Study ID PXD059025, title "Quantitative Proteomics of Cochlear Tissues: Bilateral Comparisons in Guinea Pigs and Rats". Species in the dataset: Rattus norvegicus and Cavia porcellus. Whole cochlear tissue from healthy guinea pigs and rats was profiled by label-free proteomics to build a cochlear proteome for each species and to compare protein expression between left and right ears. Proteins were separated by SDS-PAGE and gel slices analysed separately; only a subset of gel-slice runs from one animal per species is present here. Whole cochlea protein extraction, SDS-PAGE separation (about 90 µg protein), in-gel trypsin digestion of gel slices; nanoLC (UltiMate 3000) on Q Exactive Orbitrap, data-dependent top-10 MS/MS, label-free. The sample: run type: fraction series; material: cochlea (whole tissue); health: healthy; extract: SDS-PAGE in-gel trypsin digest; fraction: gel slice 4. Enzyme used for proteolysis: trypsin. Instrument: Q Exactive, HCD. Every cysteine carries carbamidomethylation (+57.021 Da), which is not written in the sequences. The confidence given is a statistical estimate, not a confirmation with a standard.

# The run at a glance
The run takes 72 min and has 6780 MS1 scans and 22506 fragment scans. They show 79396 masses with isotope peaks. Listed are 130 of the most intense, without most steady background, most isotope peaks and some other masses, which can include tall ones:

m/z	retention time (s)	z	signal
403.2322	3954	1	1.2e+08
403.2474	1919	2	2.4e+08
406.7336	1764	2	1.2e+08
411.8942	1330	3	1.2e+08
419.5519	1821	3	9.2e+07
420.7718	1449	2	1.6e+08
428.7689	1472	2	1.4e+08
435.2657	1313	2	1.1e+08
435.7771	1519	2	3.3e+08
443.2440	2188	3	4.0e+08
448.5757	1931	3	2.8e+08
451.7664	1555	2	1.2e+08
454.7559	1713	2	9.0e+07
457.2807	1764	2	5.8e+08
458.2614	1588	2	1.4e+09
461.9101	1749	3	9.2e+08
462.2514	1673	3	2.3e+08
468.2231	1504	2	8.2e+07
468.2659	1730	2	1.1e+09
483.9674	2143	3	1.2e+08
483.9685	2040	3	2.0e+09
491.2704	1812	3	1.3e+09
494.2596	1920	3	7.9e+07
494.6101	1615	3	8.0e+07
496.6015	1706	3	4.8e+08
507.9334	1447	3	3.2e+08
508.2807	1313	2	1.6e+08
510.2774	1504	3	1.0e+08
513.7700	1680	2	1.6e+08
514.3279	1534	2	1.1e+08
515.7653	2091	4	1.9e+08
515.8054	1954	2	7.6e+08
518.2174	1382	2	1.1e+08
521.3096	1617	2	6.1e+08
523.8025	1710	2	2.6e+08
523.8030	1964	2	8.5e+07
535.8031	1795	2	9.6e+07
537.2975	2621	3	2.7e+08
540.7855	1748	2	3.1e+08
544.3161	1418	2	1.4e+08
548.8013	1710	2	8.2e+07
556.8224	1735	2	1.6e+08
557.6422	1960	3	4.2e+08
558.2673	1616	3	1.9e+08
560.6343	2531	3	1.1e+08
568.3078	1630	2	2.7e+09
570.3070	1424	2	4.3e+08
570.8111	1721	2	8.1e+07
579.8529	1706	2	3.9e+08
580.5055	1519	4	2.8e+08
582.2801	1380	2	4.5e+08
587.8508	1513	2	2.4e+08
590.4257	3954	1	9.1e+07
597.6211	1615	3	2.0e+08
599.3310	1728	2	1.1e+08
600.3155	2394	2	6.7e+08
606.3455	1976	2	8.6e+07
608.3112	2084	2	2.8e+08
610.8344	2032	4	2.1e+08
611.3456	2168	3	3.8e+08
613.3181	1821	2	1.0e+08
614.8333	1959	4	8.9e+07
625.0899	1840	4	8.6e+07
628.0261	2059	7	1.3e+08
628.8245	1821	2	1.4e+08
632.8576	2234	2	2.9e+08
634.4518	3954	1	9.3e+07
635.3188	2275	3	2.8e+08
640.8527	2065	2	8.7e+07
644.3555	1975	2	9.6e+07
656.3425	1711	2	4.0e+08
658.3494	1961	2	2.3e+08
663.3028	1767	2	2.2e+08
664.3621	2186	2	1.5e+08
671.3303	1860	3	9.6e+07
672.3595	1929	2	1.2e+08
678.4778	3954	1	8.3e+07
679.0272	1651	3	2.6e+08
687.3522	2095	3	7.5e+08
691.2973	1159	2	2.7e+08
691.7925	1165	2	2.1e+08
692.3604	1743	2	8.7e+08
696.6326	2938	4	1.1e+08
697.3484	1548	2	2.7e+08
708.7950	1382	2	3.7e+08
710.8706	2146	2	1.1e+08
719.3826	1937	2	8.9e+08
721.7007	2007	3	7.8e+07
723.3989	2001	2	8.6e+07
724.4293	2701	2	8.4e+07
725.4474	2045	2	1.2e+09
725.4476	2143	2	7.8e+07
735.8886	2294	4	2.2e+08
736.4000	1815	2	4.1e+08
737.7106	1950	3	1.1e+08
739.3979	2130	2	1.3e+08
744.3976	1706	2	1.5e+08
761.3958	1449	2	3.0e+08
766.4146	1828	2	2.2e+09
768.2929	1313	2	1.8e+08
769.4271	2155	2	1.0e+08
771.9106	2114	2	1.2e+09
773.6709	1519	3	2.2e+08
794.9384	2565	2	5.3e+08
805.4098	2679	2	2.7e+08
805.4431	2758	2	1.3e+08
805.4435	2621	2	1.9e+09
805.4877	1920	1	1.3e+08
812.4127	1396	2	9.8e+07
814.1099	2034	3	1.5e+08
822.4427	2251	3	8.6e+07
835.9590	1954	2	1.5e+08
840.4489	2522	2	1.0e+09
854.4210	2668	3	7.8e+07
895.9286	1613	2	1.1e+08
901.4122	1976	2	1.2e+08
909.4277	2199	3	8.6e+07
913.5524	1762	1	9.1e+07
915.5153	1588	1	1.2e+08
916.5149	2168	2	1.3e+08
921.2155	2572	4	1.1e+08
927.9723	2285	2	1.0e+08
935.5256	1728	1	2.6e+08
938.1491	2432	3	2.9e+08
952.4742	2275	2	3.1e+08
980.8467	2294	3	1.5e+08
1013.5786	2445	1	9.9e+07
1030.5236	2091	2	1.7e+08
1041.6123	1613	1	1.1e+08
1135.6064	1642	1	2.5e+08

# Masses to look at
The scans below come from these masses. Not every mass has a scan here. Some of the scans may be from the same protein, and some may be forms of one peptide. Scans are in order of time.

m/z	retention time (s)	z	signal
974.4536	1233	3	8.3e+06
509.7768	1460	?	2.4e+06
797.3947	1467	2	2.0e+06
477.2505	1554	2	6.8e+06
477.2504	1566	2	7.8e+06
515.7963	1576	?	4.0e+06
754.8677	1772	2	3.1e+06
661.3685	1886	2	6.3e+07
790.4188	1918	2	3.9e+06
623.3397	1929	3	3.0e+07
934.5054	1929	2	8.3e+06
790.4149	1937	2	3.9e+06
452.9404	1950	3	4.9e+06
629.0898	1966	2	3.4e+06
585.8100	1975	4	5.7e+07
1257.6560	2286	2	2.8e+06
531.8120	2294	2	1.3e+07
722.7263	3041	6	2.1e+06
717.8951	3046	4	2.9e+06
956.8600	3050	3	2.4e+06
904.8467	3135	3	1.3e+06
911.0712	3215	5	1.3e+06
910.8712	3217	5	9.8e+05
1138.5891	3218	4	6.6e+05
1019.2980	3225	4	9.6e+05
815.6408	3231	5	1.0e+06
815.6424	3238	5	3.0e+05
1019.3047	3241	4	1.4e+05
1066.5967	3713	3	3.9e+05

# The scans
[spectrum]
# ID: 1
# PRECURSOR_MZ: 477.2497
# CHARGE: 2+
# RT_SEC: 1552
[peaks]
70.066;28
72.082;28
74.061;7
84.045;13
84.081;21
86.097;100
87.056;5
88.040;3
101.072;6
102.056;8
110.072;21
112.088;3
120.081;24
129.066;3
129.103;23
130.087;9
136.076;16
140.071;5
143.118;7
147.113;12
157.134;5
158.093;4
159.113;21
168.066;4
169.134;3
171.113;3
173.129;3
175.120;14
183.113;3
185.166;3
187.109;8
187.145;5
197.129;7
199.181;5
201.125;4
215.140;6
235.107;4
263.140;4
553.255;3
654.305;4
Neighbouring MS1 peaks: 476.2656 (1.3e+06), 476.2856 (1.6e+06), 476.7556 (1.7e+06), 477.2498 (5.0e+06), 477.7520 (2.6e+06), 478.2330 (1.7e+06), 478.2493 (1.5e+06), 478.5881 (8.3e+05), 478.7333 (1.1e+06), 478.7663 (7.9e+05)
Peaks accounted for:
175.120: y1 +R
553.255: y4 +ACF
654.305: y5 +T
187.109: b2 +SV
158.093: y1-NH3
159.113: a2
187.145: internal-IT-CO
197.129: internal-IT-H2O
215.140: internal-IT
72.082: imm(V)
74.061: imm(T)
86.097: imm(L/I)
112.088: imm(R-NH3)
120.081: imm(F)
Top hit: SVITACFR
Confidence: 0.95
Protein: Asparagine--tRNA ligase, cytoplasmic (Nars1, H0VN93)

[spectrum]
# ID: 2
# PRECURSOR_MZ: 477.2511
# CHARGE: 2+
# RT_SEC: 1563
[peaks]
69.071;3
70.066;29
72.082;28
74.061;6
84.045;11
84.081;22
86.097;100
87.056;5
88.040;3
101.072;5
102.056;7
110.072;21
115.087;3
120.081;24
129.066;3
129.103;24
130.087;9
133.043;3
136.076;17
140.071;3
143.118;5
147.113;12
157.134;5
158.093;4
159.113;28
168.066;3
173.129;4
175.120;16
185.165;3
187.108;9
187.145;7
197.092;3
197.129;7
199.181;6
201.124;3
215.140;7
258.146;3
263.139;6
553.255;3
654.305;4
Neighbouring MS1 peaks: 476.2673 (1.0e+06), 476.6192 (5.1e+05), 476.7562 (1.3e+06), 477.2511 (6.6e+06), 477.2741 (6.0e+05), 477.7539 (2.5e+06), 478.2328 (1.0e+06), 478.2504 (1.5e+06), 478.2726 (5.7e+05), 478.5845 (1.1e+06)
Same precursor as scan 1 and at about the same time. Recurring here: scan 1's b2, y1, y4 and y5.
Peaks accounted for:
175.120: y1 +R
553.255: y4 +ACF
654.305: y5 +T
187.108: b2 +SV
158.093: y1-NH3
159.113: a2
187.145: internal-IT-CO
197.129: internal-IT-H2O
215.140: internal-IT
72.082: imm(V)
74.061: imm(T)
86.097: imm(L/I)
120.081: imm(F)
133.043: imm(C(cam))
Top hit: SVITACFR
Confidence: 0.99
Protein: Asparagine--tRNA ligase, cytoplasmic (Nars1, H0VN93)

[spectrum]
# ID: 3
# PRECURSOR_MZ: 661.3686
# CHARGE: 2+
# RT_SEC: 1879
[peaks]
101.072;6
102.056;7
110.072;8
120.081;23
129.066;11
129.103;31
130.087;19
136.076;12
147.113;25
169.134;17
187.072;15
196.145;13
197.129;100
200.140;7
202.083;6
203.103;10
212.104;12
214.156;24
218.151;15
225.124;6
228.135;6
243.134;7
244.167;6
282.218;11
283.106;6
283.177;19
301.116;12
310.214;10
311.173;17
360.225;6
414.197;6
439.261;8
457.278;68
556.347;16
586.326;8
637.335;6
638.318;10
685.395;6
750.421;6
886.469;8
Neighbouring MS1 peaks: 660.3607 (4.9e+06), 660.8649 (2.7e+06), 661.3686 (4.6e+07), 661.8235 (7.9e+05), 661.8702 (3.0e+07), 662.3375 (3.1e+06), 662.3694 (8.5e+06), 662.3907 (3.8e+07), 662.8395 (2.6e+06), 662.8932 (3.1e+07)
Peaks accounted for: no ion series assigned
Top hit: none found

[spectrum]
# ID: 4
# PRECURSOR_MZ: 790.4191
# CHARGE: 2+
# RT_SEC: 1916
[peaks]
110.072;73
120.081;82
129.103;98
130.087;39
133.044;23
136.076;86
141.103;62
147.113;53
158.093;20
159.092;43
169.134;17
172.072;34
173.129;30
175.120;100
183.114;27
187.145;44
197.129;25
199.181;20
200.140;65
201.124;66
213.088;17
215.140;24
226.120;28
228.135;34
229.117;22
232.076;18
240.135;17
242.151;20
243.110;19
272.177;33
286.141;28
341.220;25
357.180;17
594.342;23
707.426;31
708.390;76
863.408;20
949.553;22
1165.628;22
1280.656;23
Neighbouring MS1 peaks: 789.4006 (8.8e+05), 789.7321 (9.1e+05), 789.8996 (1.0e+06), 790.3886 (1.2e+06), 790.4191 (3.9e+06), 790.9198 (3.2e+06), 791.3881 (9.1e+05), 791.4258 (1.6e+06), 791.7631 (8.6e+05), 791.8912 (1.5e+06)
Peaks accounted for:
175.120: y1 +R
594.342: y5
707.426: y6 +L
949.553: y8 +EI
1165.628: y10 +SE
1280.656: y11 +D
158.093: y1-NH3
272.177: a2
242.151: internal-LAG
136.076: imm(Y)
159.092: imm(W)
Top hit: IWDSEEILAGYKR
Confidence: 0.99
Protein: Asparagine--tRNA ligase, cytoplasmic (Nars1, H0VN93)

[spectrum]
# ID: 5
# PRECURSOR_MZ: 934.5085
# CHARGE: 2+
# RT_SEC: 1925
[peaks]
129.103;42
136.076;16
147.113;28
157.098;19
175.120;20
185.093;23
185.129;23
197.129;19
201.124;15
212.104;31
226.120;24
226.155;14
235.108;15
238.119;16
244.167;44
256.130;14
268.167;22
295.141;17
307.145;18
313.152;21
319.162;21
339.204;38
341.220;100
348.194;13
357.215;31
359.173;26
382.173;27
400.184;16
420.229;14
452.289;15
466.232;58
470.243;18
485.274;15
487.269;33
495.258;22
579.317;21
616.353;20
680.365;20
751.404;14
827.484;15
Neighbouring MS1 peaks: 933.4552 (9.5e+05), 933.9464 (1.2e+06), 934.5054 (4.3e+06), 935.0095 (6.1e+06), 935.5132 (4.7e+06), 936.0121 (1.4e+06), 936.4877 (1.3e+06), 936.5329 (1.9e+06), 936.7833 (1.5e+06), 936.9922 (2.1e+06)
Peaks accounted for:
147.113: y1 +K
244.167: y2 +P
341.220: y3 +P
827.484: y7
185.093: b2 +SP
256.130: b3 +A
313.152: b4 +G
400.184: b5 +S
129.103: y1-H2O
226.155: y2-H2O
452.289: y4-NH3
238.119: b3-H2O
295.141: b4-H2O
382.173: b5-H2O
495.258: b6-H2O
157.098: a2
226.120: internal-PAG
357.215: internal-GSIV
359.173: internal-PNF
487.269: internal-PNFK
Top hit: SPAGSIVSDLNPNFKPPK
Confidence: 0.90
Protein: Asparagine--tRNA ligase, cytoplasmic (Nars1, H0VN93)

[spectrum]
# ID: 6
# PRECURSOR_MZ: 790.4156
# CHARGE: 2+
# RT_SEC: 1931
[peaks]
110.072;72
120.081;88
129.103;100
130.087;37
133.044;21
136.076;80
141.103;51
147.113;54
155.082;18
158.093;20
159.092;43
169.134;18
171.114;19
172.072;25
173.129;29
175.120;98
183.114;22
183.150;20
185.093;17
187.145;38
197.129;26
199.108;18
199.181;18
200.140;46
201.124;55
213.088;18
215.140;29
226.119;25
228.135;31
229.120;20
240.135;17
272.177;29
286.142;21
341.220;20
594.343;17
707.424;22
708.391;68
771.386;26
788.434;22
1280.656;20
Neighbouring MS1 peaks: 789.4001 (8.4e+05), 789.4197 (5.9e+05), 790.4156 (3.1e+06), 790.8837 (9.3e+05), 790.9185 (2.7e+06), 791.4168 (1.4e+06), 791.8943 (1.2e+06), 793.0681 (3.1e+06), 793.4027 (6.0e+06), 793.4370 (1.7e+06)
Same precursor as scan 4 and at about the same time. The peaks in common include that scan's y1, y5, y6 and y11.
Peaks accounted for:
175.120: y1 +R
594.343: y5
707.424: y6 +L
1280.656: y11
158.093: y1-NH3
272.177: a2
136.076: imm(Y)
159.092: imm(W)
Top hit: IWDSEEILAGYKR
Confidence: 0.90
Protein: Asparagine--tRNA ligase, cytoplasmic (Nars1, H0VN93)

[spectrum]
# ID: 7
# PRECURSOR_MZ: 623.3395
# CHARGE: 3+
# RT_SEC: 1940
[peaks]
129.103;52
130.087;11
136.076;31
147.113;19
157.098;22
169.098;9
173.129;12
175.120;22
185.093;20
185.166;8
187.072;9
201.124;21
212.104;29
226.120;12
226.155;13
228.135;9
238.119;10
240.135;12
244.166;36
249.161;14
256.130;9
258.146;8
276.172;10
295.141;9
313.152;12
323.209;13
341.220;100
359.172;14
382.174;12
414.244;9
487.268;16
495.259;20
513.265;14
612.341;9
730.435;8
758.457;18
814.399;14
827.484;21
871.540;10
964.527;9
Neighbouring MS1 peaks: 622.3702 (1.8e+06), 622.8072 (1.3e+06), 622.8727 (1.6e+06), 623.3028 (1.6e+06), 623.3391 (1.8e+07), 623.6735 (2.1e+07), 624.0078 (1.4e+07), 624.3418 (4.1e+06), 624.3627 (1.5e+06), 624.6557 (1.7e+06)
The same neutral mass as scan 5, at another charge and at about the same time. The peaks in common include that scan's b2, b3, b4, y1, y2, y3 and y7.
Peaks accounted for:
147.113: y1 +K
244.166: y2 +P
341.220: y3 +P
730.435: y6 +NFK
827.484: y7 +P
414.244: y7 2+
185.093: b2 +SP
256.130: b3 +A
313.152: b4 +G
513.265: b6 +SI
612.341: b7 +V
814.399: b9 +SD
129.103: y1-H2O
130.087: y1-NH3
226.155: y2-H2O
323.209: y3-H2O
238.119: b3-H2O
295.141: b4-H2O
382.174: b5-H2O
495.259: b6-H2O
157.098: a2
228.135: a3
169.098: internal-PA
173.129: internal-SI-CO
201.124: internal-SI
212.104: internal-NP
226.120: internal-PAG
240.135: internal-GSI-H2O
258.146: internal-GSI
276.172: internal-FK
359.172: internal-PNF
487.268: internal-PNFK
Top hit: SPAGSIVSDLNPNFKPPK
Confidence: 0.98
Protein: Asparagine--tRNA ligase, cytoplasmic (Nars1, H0VN93)

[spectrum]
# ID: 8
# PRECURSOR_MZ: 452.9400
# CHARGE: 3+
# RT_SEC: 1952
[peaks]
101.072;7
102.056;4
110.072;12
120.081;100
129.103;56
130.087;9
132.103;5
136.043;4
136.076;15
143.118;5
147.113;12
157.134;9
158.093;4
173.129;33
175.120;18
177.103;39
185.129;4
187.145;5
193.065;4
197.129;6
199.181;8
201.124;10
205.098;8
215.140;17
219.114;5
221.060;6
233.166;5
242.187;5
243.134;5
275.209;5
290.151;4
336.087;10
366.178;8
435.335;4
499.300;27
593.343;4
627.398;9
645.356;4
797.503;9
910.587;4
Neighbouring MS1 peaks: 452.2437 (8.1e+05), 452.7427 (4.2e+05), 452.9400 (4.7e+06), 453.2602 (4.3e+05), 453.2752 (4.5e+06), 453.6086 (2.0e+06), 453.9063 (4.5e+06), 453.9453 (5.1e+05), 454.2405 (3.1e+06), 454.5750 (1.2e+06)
Peaks accounted for:
175.120: y1 +R
499.300: y4 +PVQ
627.398: y5 +K
797.503: y7 +GI
910.587: y8 +L
205.098: b2 +GF
158.093: y1-NH3
177.103: a2
197.129: internal-PV
215.140: internal-EI-CO
242.187: internal-IK
243.134: internal-EI
101.072: imm(Q)
102.056: imm(E)
120.081: imm(F)
Top hit: GFEILGIKPVQR
Confidence: 0.99
Protein: Arginine--tRNA ligase, cytoplasmic (RARS1, H0V9Z5)

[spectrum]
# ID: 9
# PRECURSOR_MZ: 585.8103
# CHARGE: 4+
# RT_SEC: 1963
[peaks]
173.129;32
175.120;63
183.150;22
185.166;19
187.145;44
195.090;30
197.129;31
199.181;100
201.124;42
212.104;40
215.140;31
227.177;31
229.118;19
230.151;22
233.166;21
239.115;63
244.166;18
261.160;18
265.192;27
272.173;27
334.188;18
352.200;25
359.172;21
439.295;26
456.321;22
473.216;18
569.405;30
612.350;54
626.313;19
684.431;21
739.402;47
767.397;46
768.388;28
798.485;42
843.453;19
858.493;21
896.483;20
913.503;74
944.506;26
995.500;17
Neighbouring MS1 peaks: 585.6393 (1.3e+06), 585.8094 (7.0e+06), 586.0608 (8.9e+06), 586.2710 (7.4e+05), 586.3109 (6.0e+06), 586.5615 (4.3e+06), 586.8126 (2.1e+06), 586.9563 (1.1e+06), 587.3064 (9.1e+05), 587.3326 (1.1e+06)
Peaks accounted for: no ion series assigned
Top hit: unidentified

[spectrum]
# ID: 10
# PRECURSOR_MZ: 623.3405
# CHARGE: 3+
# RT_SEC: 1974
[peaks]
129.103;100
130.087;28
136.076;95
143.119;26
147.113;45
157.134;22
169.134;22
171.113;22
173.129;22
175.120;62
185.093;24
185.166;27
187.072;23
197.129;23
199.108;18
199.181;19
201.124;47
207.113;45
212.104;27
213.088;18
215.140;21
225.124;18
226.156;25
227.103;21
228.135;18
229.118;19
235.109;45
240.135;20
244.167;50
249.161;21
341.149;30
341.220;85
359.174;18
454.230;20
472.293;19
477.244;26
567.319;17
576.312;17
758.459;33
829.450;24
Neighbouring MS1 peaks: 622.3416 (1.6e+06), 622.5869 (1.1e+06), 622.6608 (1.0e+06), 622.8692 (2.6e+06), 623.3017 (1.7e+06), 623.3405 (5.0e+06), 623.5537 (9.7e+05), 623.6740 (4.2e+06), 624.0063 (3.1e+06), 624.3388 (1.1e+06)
The same neutral mass as scan 5, at another charge. Recurring here: that scan's b2, y1, y2 and y3.
Peaks accounted for:
147.113: y1 +K
244.167: y2 +P
341.220: y3 +P
171.113: y3 2+
185.093: b2 +SP
129.103: y1-H2O
130.087: y1-NH3
226.156: y2-H2O
576.312: y10-H2O 2+
228.135: a3
359.174: internal-PNF
Top hit: SPAGSIVSDLNPNFKPPK
Confidence: 0.60
Protein: Asparagine--tRNA ligase, cytoplasmic (Nars1, H0VN93), if the peptide is right

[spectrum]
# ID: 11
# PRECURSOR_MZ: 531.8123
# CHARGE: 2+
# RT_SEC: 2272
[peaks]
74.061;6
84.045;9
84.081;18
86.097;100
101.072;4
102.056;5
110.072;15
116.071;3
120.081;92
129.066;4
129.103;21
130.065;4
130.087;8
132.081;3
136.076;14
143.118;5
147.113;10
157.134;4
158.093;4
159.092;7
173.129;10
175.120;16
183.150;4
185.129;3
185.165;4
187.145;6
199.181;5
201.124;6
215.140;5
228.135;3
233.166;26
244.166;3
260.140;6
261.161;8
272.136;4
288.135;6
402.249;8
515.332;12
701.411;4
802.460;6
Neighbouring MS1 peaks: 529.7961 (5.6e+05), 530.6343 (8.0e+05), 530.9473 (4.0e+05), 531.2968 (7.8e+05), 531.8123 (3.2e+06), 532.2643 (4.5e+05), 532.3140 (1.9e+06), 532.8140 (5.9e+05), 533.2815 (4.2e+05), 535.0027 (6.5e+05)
Peaks accounted for:
175.120: y1 +R
402.249: y3 +LN
515.332: y4 +L
701.411: y5 +W
802.460: y6 +T
261.161: b2 +FL
158.093: y1-NH3
272.136: y2-NH3
233.166: a2
187.145: internal-LT-CO
215.140: internal-LT
228.135: internal-LN
260.140: internal-TW-CO
288.135: internal-TW
74.061: imm(T)
86.097: imm(L/I)
120.081: imm(F)
159.092: imm(W)
Top hit: FLTWLLNR
Confidence: 0.99
Protein: Asparagine--tRNA ligase, cytoplasmic (Nars1, H0VN93)

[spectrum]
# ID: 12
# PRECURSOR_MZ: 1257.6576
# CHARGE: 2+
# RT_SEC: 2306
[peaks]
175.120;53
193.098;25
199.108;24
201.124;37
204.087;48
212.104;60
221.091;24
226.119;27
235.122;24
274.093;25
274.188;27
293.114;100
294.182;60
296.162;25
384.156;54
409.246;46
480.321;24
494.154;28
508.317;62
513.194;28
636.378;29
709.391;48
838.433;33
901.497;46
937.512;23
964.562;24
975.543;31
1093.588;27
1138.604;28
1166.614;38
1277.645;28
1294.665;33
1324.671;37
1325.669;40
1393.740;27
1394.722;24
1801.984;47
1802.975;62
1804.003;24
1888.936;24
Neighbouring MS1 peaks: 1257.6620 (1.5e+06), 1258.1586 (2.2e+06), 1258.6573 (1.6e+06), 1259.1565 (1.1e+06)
Peaks accounted for:
294.182: y2 +FK
508.317: y4 +TL
709.391: y7 +GGS
838.433: y8 +E
937.512: y9 +V
1166.614: y11 +TQ
1294.665: y12 +Q
1393.740: y13 +V
1801.984: y17
901.497: y17 2+
221.091: b2 +GY
384.156: b3 +Y
513.194: b4 +E
1277.645: y12-NH3
1138.604: y21-H2O 2+
193.098: a2
199.108: internal-TP
201.124: internal-VT
293.114: internal-YE
296.162: internal-TPP
409.246: internal-PPTL
636.378: internal-PPTLVQ
1802.975: y17 M+1
Top hit: GYYEVTPPTLVQTQVEGGSTLFK
Confidence: 0.99
Protein: Asparagine--tRNA ligase, cytoplasmic (Nars1, H0VN93)

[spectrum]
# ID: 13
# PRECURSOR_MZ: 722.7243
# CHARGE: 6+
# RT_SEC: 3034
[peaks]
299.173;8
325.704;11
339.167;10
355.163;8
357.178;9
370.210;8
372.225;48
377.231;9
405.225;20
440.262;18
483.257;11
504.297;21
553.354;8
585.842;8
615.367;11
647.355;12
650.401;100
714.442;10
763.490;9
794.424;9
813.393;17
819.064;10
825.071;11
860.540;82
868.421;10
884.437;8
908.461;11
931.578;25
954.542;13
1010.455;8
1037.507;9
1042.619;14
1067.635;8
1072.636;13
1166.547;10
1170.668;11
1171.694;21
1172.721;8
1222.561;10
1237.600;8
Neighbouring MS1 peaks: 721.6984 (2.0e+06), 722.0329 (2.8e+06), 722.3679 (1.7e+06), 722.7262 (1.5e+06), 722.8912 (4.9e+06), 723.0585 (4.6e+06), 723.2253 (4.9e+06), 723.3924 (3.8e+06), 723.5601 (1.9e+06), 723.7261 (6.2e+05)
Peaks accounted for:
440.262: y4
553.354: y5 +L
650.401: y6 +P
325.704: y6 2+
763.490: y7 +L
860.540: y8 +P
931.578: y9 +A
1222.561: b11
825.071: b22 3+
1042.619: y10-NH3
1170.668: y11-NH3
585.842: y11-NH3 2+
355.163: b3-H2O
299.173: internal-AQV
370.210: internal-LQQ
405.225: internal-PLGH
504.297: internal-PLGHV
615.367: internal-PLPLGH
Top hit: EKDLNTFSATDLKDLSSHQVNEFLAQVLQQAPLPLGHVK
Confidence: 0.60
Protein: Leukotriene A(4) hydrolase (LTA4H, H0VMU9), if the peptide is right
Probably co-isolated: ELNELVDAIEENFFQPQK, 3+, precursor 721.70. Ions: b3 357.178, y3 372.225, y5 647.355, y6 794.424, b8 884.437, y8 1037.507, y9 1166.547

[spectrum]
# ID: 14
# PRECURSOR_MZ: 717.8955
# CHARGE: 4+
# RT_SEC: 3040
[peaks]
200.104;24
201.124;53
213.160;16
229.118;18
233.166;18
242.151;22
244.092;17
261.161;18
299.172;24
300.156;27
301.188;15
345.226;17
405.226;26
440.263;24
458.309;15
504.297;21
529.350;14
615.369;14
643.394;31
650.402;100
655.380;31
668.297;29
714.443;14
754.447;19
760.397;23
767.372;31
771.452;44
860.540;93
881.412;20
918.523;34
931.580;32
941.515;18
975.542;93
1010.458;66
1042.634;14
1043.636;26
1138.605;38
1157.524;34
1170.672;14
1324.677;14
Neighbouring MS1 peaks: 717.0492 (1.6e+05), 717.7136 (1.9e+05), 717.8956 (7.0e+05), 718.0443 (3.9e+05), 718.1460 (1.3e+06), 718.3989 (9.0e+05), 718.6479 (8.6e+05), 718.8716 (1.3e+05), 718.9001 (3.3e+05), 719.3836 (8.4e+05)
Peaks accounted for:
440.263: y4
650.402: y6 +PL
860.540: y8 +PL
931.580: y9 +A
918.523: y25 3+
229.118: b2 +DL
668.297: b6
767.372: b7 +V
881.412: b8 +N
1010.458: b9 +E
1157.524: b10 +F
1170.672: y11-NH3
201.124: a2
200.104: internal-AQ
213.160: internal-VL
233.166: internal-FL-CO
242.151: internal-LQ
244.092: internal-NE
261.161: internal-FL
299.172: internal-AQV
405.226: internal-PLGH
504.297: internal-PLGHV
Top hit: DLSSHQVNEFLAQVLQQAPLPLGHVK
Confidence: 0.90
Protein: Leukotriene A(4) hydrolase (LTA4H, H0VMU9)

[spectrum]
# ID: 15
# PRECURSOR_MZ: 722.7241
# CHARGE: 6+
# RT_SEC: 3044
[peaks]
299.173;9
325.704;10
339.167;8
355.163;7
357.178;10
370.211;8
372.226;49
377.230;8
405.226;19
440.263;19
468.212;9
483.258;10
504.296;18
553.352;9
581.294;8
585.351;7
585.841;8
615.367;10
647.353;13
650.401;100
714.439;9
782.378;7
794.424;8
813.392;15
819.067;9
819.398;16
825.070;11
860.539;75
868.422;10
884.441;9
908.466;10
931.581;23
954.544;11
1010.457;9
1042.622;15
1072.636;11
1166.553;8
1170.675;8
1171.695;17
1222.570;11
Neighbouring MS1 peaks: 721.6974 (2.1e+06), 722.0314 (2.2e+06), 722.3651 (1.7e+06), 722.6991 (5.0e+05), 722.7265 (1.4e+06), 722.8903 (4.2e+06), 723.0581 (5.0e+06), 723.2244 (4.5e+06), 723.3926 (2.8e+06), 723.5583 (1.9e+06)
Against scan 14, the neutral mass is about 1462.75 Da heavier. Shared peaks include scan 14's y4, y6, y8 and y9.
Peaks accounted for:
440.263: y4
553.352: y5 +L
650.401: y6 +P
325.704: y6 2+
860.539: y8 +PL
931.581: y9 +A
1222.570: b11
825.070: b22 3+
1042.622: y10-NH3
1170.675: y11-NH3
585.841: y11-NH3 2+
355.163: b3-H2O
299.173: internal-AQV
370.211: internal-LQQ
405.226: internal-PLGH
504.296: internal-PLGHV
615.367: internal-PLPLGH
Top hit: EKDLNTFSATDLKDLSSHQVNEFLAQVLQQAPLPLGHVK
Confidence: 0.60
Protein: Leukotriene A(4) hydrolase (LTA4H, H0VMU9), if the peptide is right
Probably co-isolated: ELNELVDAIEENFFQPQK, 3+, precursor 721.70. Ions: b3 357.178, y3 372.226, y5 647.353, y6 794.424, b8 884.441, y7 908.466, y9 1166.553

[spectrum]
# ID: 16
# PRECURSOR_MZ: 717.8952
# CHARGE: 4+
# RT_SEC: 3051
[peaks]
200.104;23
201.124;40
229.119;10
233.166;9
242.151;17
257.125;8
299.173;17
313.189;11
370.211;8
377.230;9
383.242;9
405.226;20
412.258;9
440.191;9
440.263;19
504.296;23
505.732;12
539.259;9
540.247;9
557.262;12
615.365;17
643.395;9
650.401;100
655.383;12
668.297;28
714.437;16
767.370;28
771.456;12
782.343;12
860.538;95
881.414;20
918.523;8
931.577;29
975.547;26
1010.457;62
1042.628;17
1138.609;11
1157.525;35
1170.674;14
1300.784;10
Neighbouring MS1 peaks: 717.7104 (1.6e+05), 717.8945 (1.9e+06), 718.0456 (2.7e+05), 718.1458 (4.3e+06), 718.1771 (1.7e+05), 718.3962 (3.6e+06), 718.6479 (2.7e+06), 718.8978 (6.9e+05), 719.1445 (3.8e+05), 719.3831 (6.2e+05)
The same precursor as scan 14 and at about the same time. Recurring here: scan 14's b7, b8, b9, b10, y4, y6, y8 and y9.
Peaks accounted for:
383.242: y3 +HVK
440.263: y4 +G
650.401: y6 +PL
860.538: y8 +PL
931.577: y9 +A
1300.784: y12 +LQQ
229.119: b2 +DL
540.247: b5 +SSH
668.297: b6 +Q
767.370: b7 +V
881.414: b8 +N
1010.457: b9 +E
505.732: b9 2+
1157.525: b10 +F
1170.674: y11-NH3
201.124: a2
200.104: internal-AQ
242.151: internal-LQ
257.125: internal-QQ
299.173: internal-AQV
313.189: internal-LAQ
370.211: internal-LQQ
405.226: internal-PLGH
412.258: internal-LAQV
440.191: internal-SSHQ
504.296: internal-PLGHV
615.365: internal-PLPLGH
Top hit: DLSSHQVNEFLAQVLQQAPLPLGHVK
Confidence: 0.99
Protein: Leukotriene A(4) hydrolase (LTA4H, H0VMU9)

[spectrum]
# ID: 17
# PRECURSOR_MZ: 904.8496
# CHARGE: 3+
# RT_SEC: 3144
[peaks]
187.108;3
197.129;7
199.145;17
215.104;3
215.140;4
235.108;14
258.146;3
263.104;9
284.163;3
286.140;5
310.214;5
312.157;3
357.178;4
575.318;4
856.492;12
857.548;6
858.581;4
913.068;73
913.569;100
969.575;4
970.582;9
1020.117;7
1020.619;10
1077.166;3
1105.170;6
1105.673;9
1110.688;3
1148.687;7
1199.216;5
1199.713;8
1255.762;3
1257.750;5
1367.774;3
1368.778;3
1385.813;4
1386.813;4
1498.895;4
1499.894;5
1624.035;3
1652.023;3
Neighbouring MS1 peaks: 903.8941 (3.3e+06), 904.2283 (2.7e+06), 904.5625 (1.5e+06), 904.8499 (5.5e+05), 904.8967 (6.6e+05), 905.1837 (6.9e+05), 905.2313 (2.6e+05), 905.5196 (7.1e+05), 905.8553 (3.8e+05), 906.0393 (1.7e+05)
Peaks accounted for:
575.318: y5
856.492: y8 +PAI
969.575: y9 +L
1367.774: y13
263.104: b2 +DF
235.108: a2
1368.778: y13 M+1
Top hit: DFVSQQLTSLLLNGVQLPAIGENKK
Confidence: 0.60
Protein: Arginine--tRNA ligase, cytoplasmic (RARS1, H0V9Z5), if the peptide is right

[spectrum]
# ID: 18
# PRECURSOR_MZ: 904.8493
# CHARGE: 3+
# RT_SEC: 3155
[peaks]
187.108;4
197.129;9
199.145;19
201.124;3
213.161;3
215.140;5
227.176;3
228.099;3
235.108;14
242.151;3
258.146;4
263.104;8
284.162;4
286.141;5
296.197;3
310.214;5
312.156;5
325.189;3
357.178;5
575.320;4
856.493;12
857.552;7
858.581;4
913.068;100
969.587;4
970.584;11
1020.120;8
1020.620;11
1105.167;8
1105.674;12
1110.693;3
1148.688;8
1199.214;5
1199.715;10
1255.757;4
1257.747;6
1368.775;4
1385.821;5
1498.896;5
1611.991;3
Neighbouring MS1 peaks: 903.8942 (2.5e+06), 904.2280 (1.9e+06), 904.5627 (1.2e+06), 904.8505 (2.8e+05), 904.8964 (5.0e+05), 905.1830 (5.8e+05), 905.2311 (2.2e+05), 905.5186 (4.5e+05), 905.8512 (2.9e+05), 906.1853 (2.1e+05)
Peaks accounted for:
575.320: y5
856.493: y8 +PAI
969.587: y9 +L
263.104: b2 +DF
235.108: a2
Top hit: DFVSQQLTSLLLNGVQLPAIGENKK
Confidence: 0.60
Protein: Arginine--tRNA ligase, cytoplasmic (RARS1, H0V9Z5), if the peptide is right

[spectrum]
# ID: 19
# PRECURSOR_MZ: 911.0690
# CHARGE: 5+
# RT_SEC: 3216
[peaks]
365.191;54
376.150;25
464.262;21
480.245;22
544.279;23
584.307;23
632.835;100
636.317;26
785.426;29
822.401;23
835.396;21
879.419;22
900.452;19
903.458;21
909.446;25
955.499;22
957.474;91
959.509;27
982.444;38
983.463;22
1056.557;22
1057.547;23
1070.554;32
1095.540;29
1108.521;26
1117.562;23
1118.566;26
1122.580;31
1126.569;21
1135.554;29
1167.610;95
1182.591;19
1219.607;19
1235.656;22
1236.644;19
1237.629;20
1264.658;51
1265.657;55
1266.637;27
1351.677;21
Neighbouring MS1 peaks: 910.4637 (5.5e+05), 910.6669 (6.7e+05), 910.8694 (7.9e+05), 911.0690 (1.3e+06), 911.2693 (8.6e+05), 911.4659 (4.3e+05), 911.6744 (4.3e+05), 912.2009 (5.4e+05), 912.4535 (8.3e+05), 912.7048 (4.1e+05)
Peaks accounted for:
544.279: y4
785.426: y6 +LQ
900.452: y7 +D
957.474: y8 +G
1070.554: y9 +I
1167.610: y10 +P
584.307: y10 2+
1264.658: y11 +P
632.835: y11 2+
1351.677: y12 +S
365.191: b3 +INH
464.262: b4 +V
636.317: b6 +GD
822.401: b7 +W
879.419: b8 +G
1108.521: b10 +TQ
1117.562: b20 2+
1095.540: b29 3+
376.150: internal-PDY
480.245: internal-PPIGD
1265.657: y11 M+1
Top hit: INHVGDWGTQFGMLIAHLQDKFPDYLTVSPPIGDLQSFYK at M+3
Confidence: 0.85
Protein: Arginine--tRNA ligase, cytoplasmic (RARS1, H0V9Z5)

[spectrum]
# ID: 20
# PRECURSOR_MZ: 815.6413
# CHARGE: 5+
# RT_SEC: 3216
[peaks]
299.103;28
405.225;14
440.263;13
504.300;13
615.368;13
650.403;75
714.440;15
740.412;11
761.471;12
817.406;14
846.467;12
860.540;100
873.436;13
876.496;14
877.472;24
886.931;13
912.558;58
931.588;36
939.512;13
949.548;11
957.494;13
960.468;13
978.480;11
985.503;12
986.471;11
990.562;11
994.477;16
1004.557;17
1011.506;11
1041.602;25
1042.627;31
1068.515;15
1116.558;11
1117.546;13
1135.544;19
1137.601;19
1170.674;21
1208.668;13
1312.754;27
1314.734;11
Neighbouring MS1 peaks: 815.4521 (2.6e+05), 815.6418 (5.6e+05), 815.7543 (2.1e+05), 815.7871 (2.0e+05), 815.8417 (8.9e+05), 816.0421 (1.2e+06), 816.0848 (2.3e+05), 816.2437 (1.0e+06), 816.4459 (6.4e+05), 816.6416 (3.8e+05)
Against scan 14, this peptide measures about 1205.62 Da heavier. Recurring here: that scan's y4, y6, y8 and y9.
Peaks accounted for:
440.263: y4
650.403: y6 +PL
860.540: y8 +PL
931.588: y9 +A
873.436: b16 2+
1042.627: y10-NH3
1170.674: y11-NH3
978.480: b18-NH3 2+
405.225: internal-PLGH
615.368: internal-PLPLGH
Top hit: DLNTFSATDLKDLSSHQVNEFLAQVLQQAPLPLGHVK
Confidence: 0.60
Protein: Leukotriene A(4) hydrolase (LTA4H, H0VMU9), if the peptide is right

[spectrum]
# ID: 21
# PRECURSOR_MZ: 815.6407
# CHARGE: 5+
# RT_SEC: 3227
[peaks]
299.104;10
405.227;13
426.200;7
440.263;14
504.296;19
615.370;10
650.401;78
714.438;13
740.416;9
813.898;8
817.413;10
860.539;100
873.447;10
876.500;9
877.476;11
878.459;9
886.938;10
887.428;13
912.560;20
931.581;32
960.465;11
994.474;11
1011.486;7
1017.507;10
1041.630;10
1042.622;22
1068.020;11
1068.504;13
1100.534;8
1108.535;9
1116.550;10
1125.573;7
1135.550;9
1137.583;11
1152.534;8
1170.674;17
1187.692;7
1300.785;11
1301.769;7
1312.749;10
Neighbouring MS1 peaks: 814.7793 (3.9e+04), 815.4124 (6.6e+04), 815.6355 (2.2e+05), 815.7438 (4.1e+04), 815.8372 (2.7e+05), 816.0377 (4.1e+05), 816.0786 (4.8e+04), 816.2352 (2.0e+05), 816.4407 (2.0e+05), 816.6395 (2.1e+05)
Relative to scan 14, this peptide measures about 1205.61 Da heavier. Shared peaks include that scan's y4, y6, y8 and y9.
Peaks accounted for:
440.263: y4
650.401: y6 +PL
860.539: y8 +PL
931.581: y9 +A
1187.692: y11 +QQ
1300.785: y12 +L
1108.535: b20 2+
1042.622: y10-NH3
1170.674: y11-NH3
426.200: b4-H2O
405.227: internal-PLGH
504.296: internal-PLGHV
Top hit: DLNTFSATDLKDLSSHQVNEFLAQVLQQAPLPLGHVK
Confidence: 0.60
Protein: Leukotriene A(4) hydrolase (LTA4H, H0VMU9), if the peptide is right

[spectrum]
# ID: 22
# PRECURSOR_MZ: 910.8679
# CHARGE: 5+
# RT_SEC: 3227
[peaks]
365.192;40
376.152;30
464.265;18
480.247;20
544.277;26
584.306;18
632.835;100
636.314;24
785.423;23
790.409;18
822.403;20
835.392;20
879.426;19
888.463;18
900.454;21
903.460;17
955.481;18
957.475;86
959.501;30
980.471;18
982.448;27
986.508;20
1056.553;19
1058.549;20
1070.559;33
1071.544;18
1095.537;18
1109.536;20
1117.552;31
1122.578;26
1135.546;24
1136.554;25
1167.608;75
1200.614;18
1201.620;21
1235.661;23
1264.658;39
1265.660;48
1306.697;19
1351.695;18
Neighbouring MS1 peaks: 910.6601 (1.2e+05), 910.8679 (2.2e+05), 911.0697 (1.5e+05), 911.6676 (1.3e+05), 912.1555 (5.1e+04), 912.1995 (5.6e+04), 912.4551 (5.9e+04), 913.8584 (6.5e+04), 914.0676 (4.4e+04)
Peaks accounted for:
544.277: y4
785.423: y6 +LQ
900.454: y7 +D
957.475: y8 +G
1070.559: y9 +I
1167.608: y10 +P
584.306: y10 2+
1264.658: y11 +P
632.835: y11 2+
1351.695: y12 +S
365.192: b3 +INH
464.265: b4 +V
636.314: b6 +GD
822.403: b7 +W
879.426: b8 +G
980.471: b9 +T
1117.552: b20 2+
1095.537: b29 3+
376.152: internal-PDY
480.247: internal-PPIGD
1265.660: y11 M+1
Top hit: INHVGDWGTQFGMLIAHLQDKFPDYLTVSPPIGDLQSFYK at M+2
Confidence: 0.85
Protein: Arginine--tRNA ligase, cytoplasmic (RARS1, H0V9Z5)

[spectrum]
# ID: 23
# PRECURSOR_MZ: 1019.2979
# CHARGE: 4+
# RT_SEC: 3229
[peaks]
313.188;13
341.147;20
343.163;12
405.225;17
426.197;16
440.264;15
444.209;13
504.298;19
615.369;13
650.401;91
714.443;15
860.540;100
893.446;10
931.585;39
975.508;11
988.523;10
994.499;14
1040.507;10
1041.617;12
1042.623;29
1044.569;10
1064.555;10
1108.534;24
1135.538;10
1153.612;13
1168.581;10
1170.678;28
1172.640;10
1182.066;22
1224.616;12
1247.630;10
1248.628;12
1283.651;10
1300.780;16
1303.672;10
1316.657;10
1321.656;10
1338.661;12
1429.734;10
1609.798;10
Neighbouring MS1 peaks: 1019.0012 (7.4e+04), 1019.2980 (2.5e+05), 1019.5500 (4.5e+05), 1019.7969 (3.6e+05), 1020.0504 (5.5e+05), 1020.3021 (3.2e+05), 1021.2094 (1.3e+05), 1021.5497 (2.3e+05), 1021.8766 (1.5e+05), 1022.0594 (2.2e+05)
Compared with scan 14, the neutral mass is about 1205.61 Da heavier. The peaks in common include scan 14's y4, y6, y8 and y9.
Peaks accounted for:
440.264: y4
650.401: y6 +PL
860.540: y8 +PL
931.585: y9 +A
1300.780: y12 +LQQ
343.163: b3 +DLN
444.209: b4 +T
1108.534: b20 2+
1182.066: b21 2+ +F
1170.678: y11-NH3
426.197: b4-H2O
313.188: internal-LAQ
405.225: internal-PLGH
504.298: internal-PLGHV
615.369: internal-PLPLGH
Top hit: DLNTFSATDLKDLSSHQVNEFLAQVLQQAPLPLGHVK
Confidence: 0.90
Protein: Leukotriene A(4) hydrolase (LTA4H, H0VMU9)

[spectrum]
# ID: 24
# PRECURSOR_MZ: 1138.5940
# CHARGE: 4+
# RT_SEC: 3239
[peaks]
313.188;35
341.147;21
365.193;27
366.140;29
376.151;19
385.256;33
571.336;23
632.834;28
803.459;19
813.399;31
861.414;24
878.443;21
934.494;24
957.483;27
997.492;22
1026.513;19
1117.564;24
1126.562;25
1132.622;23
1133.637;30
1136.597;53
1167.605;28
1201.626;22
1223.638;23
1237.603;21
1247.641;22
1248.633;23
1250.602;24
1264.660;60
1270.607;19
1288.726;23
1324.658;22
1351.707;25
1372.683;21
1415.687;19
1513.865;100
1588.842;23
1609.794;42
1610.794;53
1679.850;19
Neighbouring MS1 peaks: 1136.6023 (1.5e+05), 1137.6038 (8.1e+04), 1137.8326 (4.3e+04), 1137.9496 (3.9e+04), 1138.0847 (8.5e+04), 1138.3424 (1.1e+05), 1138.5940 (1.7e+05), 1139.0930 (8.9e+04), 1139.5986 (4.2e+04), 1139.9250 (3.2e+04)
Peaks accounted for:
957.483: y8
1167.605: y10 +PI
1264.660: y11 +P
632.834: y11 2+
1351.707: y12 +S
365.193: b3 +INH
1117.564: b20 2+
1247.641: y11-NH3
861.414: b8-H2O
376.151: internal-PDY
Top hit: INHVGDWGTQFGMLIAHLQDKFPDYLTVSPPIGDLQSFYK at M+3
Confidence: 0.55
Protein: Arginine--tRNA ligase, cytoplasmic (RARS1, H0V9Z5), if the peptide is right

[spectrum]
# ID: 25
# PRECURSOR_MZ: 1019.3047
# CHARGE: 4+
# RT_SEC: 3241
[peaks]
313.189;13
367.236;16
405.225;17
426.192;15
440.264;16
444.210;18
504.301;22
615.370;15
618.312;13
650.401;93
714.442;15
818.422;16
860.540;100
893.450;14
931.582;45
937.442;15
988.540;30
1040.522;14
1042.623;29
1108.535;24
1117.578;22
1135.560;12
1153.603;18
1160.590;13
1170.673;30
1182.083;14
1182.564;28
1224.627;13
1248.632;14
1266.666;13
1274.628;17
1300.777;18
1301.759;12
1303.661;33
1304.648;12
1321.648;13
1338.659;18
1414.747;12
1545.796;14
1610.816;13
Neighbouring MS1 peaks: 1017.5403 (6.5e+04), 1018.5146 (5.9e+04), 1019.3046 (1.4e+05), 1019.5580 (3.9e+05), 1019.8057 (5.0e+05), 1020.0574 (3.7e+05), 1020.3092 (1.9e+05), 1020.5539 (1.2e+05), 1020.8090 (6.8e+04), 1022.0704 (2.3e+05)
The same precursor as scan 23 and at about the same time. The peaks in common include that scan's b4, b20 2+, b21 2+, y4, y6, y8, y9 and y12.
Peaks accounted for:
440.264: y4
650.401: y6 +PL
860.540: y8 +PL
931.582: y9 +A
1300.777: y12 +LQQ
444.210: b4
1321.648: b12
937.442: b17 2+
1108.535: b20 2+ +VNE
1182.083: b21 2+ +F
1042.623: y10-NH3
1170.673: y11-NH3
426.192: b4-H2O
313.189: internal-LAQ
405.225: internal-PLGH
Top hit: DLNTFSATDLKDLSSHQVNEFLAQVLQQAPLPLGHVK
Confidence: 0.90
Protein: Leukotriene A(4) hydrolase (LTA4H, H0VMU9)

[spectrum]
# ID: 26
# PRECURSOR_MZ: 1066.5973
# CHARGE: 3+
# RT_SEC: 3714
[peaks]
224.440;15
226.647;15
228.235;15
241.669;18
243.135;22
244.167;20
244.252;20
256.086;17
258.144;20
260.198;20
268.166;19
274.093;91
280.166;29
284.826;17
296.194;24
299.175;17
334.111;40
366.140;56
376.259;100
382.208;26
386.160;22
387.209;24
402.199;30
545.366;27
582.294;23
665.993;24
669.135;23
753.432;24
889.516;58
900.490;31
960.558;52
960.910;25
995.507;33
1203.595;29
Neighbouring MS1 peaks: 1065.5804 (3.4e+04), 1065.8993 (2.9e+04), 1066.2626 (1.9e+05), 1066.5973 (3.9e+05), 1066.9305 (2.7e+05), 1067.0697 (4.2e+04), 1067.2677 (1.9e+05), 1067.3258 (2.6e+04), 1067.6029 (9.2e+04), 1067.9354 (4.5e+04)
Peaks accounted for: no ion series assigned
Top hit: unidentified

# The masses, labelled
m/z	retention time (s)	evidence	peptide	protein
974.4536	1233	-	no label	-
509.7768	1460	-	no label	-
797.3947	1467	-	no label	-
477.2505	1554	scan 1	SVITACFR	Nars1
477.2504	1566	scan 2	SVITACFR	Nars1
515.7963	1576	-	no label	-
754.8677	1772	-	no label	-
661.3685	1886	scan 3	no label	-
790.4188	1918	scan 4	IWDSEEILAGYKR	Nars1
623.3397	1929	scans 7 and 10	SPAGSIVSDLNPNFKPPK	Nars1
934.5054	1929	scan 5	SPAGSIVSDLNPNFKPPK	Nars1
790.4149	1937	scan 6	IWDSEEILAGYKR	Nars1
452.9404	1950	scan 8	GFEILGIKPVQR	RARS1
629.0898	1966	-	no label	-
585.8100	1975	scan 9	no label	-
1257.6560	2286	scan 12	GYYEVTPPTLVQTQVEGGSTLFK	Nars1
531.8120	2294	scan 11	FLTWLLNR	Nars1
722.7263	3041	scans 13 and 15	EKDLNTFSATDLKDLSSHQVNEFLAQVLQQAPLPLGHVK (uncertain)	LTA4H, if the peptide is right
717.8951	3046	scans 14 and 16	DLSSHQVNEFLAQVLQQAPLPLGHVK	LTA4H
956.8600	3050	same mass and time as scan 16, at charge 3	DLSSHQVNEFLAQVLQQAPLPLGHVK	LTA4H
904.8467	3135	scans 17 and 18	DFVSQQLTSLLLNGVQLPAIGENKK (uncertain)	RARS1, if the peptide is right
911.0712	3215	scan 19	INHVGDWGTQFGMLIAHLQDKFPDYLTVSPPIGDLQSFYK at M+3	RARS1
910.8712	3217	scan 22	INHVGDWGTQFGMLIAHLQDKFPDYLTVSPPIGDLQSFYK at M+2	RARS1
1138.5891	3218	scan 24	INHVGDWGTQFGMLIAHLQDKFPDYLTVSPPIGDLQSFYK at M+3 (uncertain)	RARS1, if the peptide is right
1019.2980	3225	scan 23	DLNTFSATDLKDLSSHQVNEFLAQVLQQAPLPLGHVK	LTA4H
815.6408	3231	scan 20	DLNTFSATDLKDLSSHQVNEFLAQVLQQAPLPLGHVK (uncertain)	LTA4H, if the peptide is right
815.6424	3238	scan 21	DLNTFSATDLKDLSSHQVNEFLAQVLQQAPLPLGHVK (uncertain)	LTA4H, if the peptide is right
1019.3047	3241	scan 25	DLNTFSATDLKDLSSHQVNEFLAQVLQQAPLPLGHVK	LTA4H
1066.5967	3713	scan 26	no label	-

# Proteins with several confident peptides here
- Scans 1, 2, 4, 5, 6, 7, 11 and 12: 5 peptides of Asparagine--tRNA ligase, cytoplasmic (Nars1, H0VN93). These scans cover residues 261-268, 275-297, 379-396, 490-502 and 534-541 of its 559 residues. Scan 10 may belong here too.
- Scans 8, 19 and 22: 2 peptides of Arginine--tRNA ligase, cytoplasmic (RARS1, H0V9Z5). These scans cover residues 235-274 and 648-659 of its 660 residues. Scans 17, 18 and 24 may belong here too.
- Scans 14, 16, 23 and 25: 2 peptides of Leukotriene A(4) hydrolase (LTA4H, H0VMU9). These scans cover residues 483-519 of its 611 residues. Scans 13, 15, 20 and 21 may belong here too.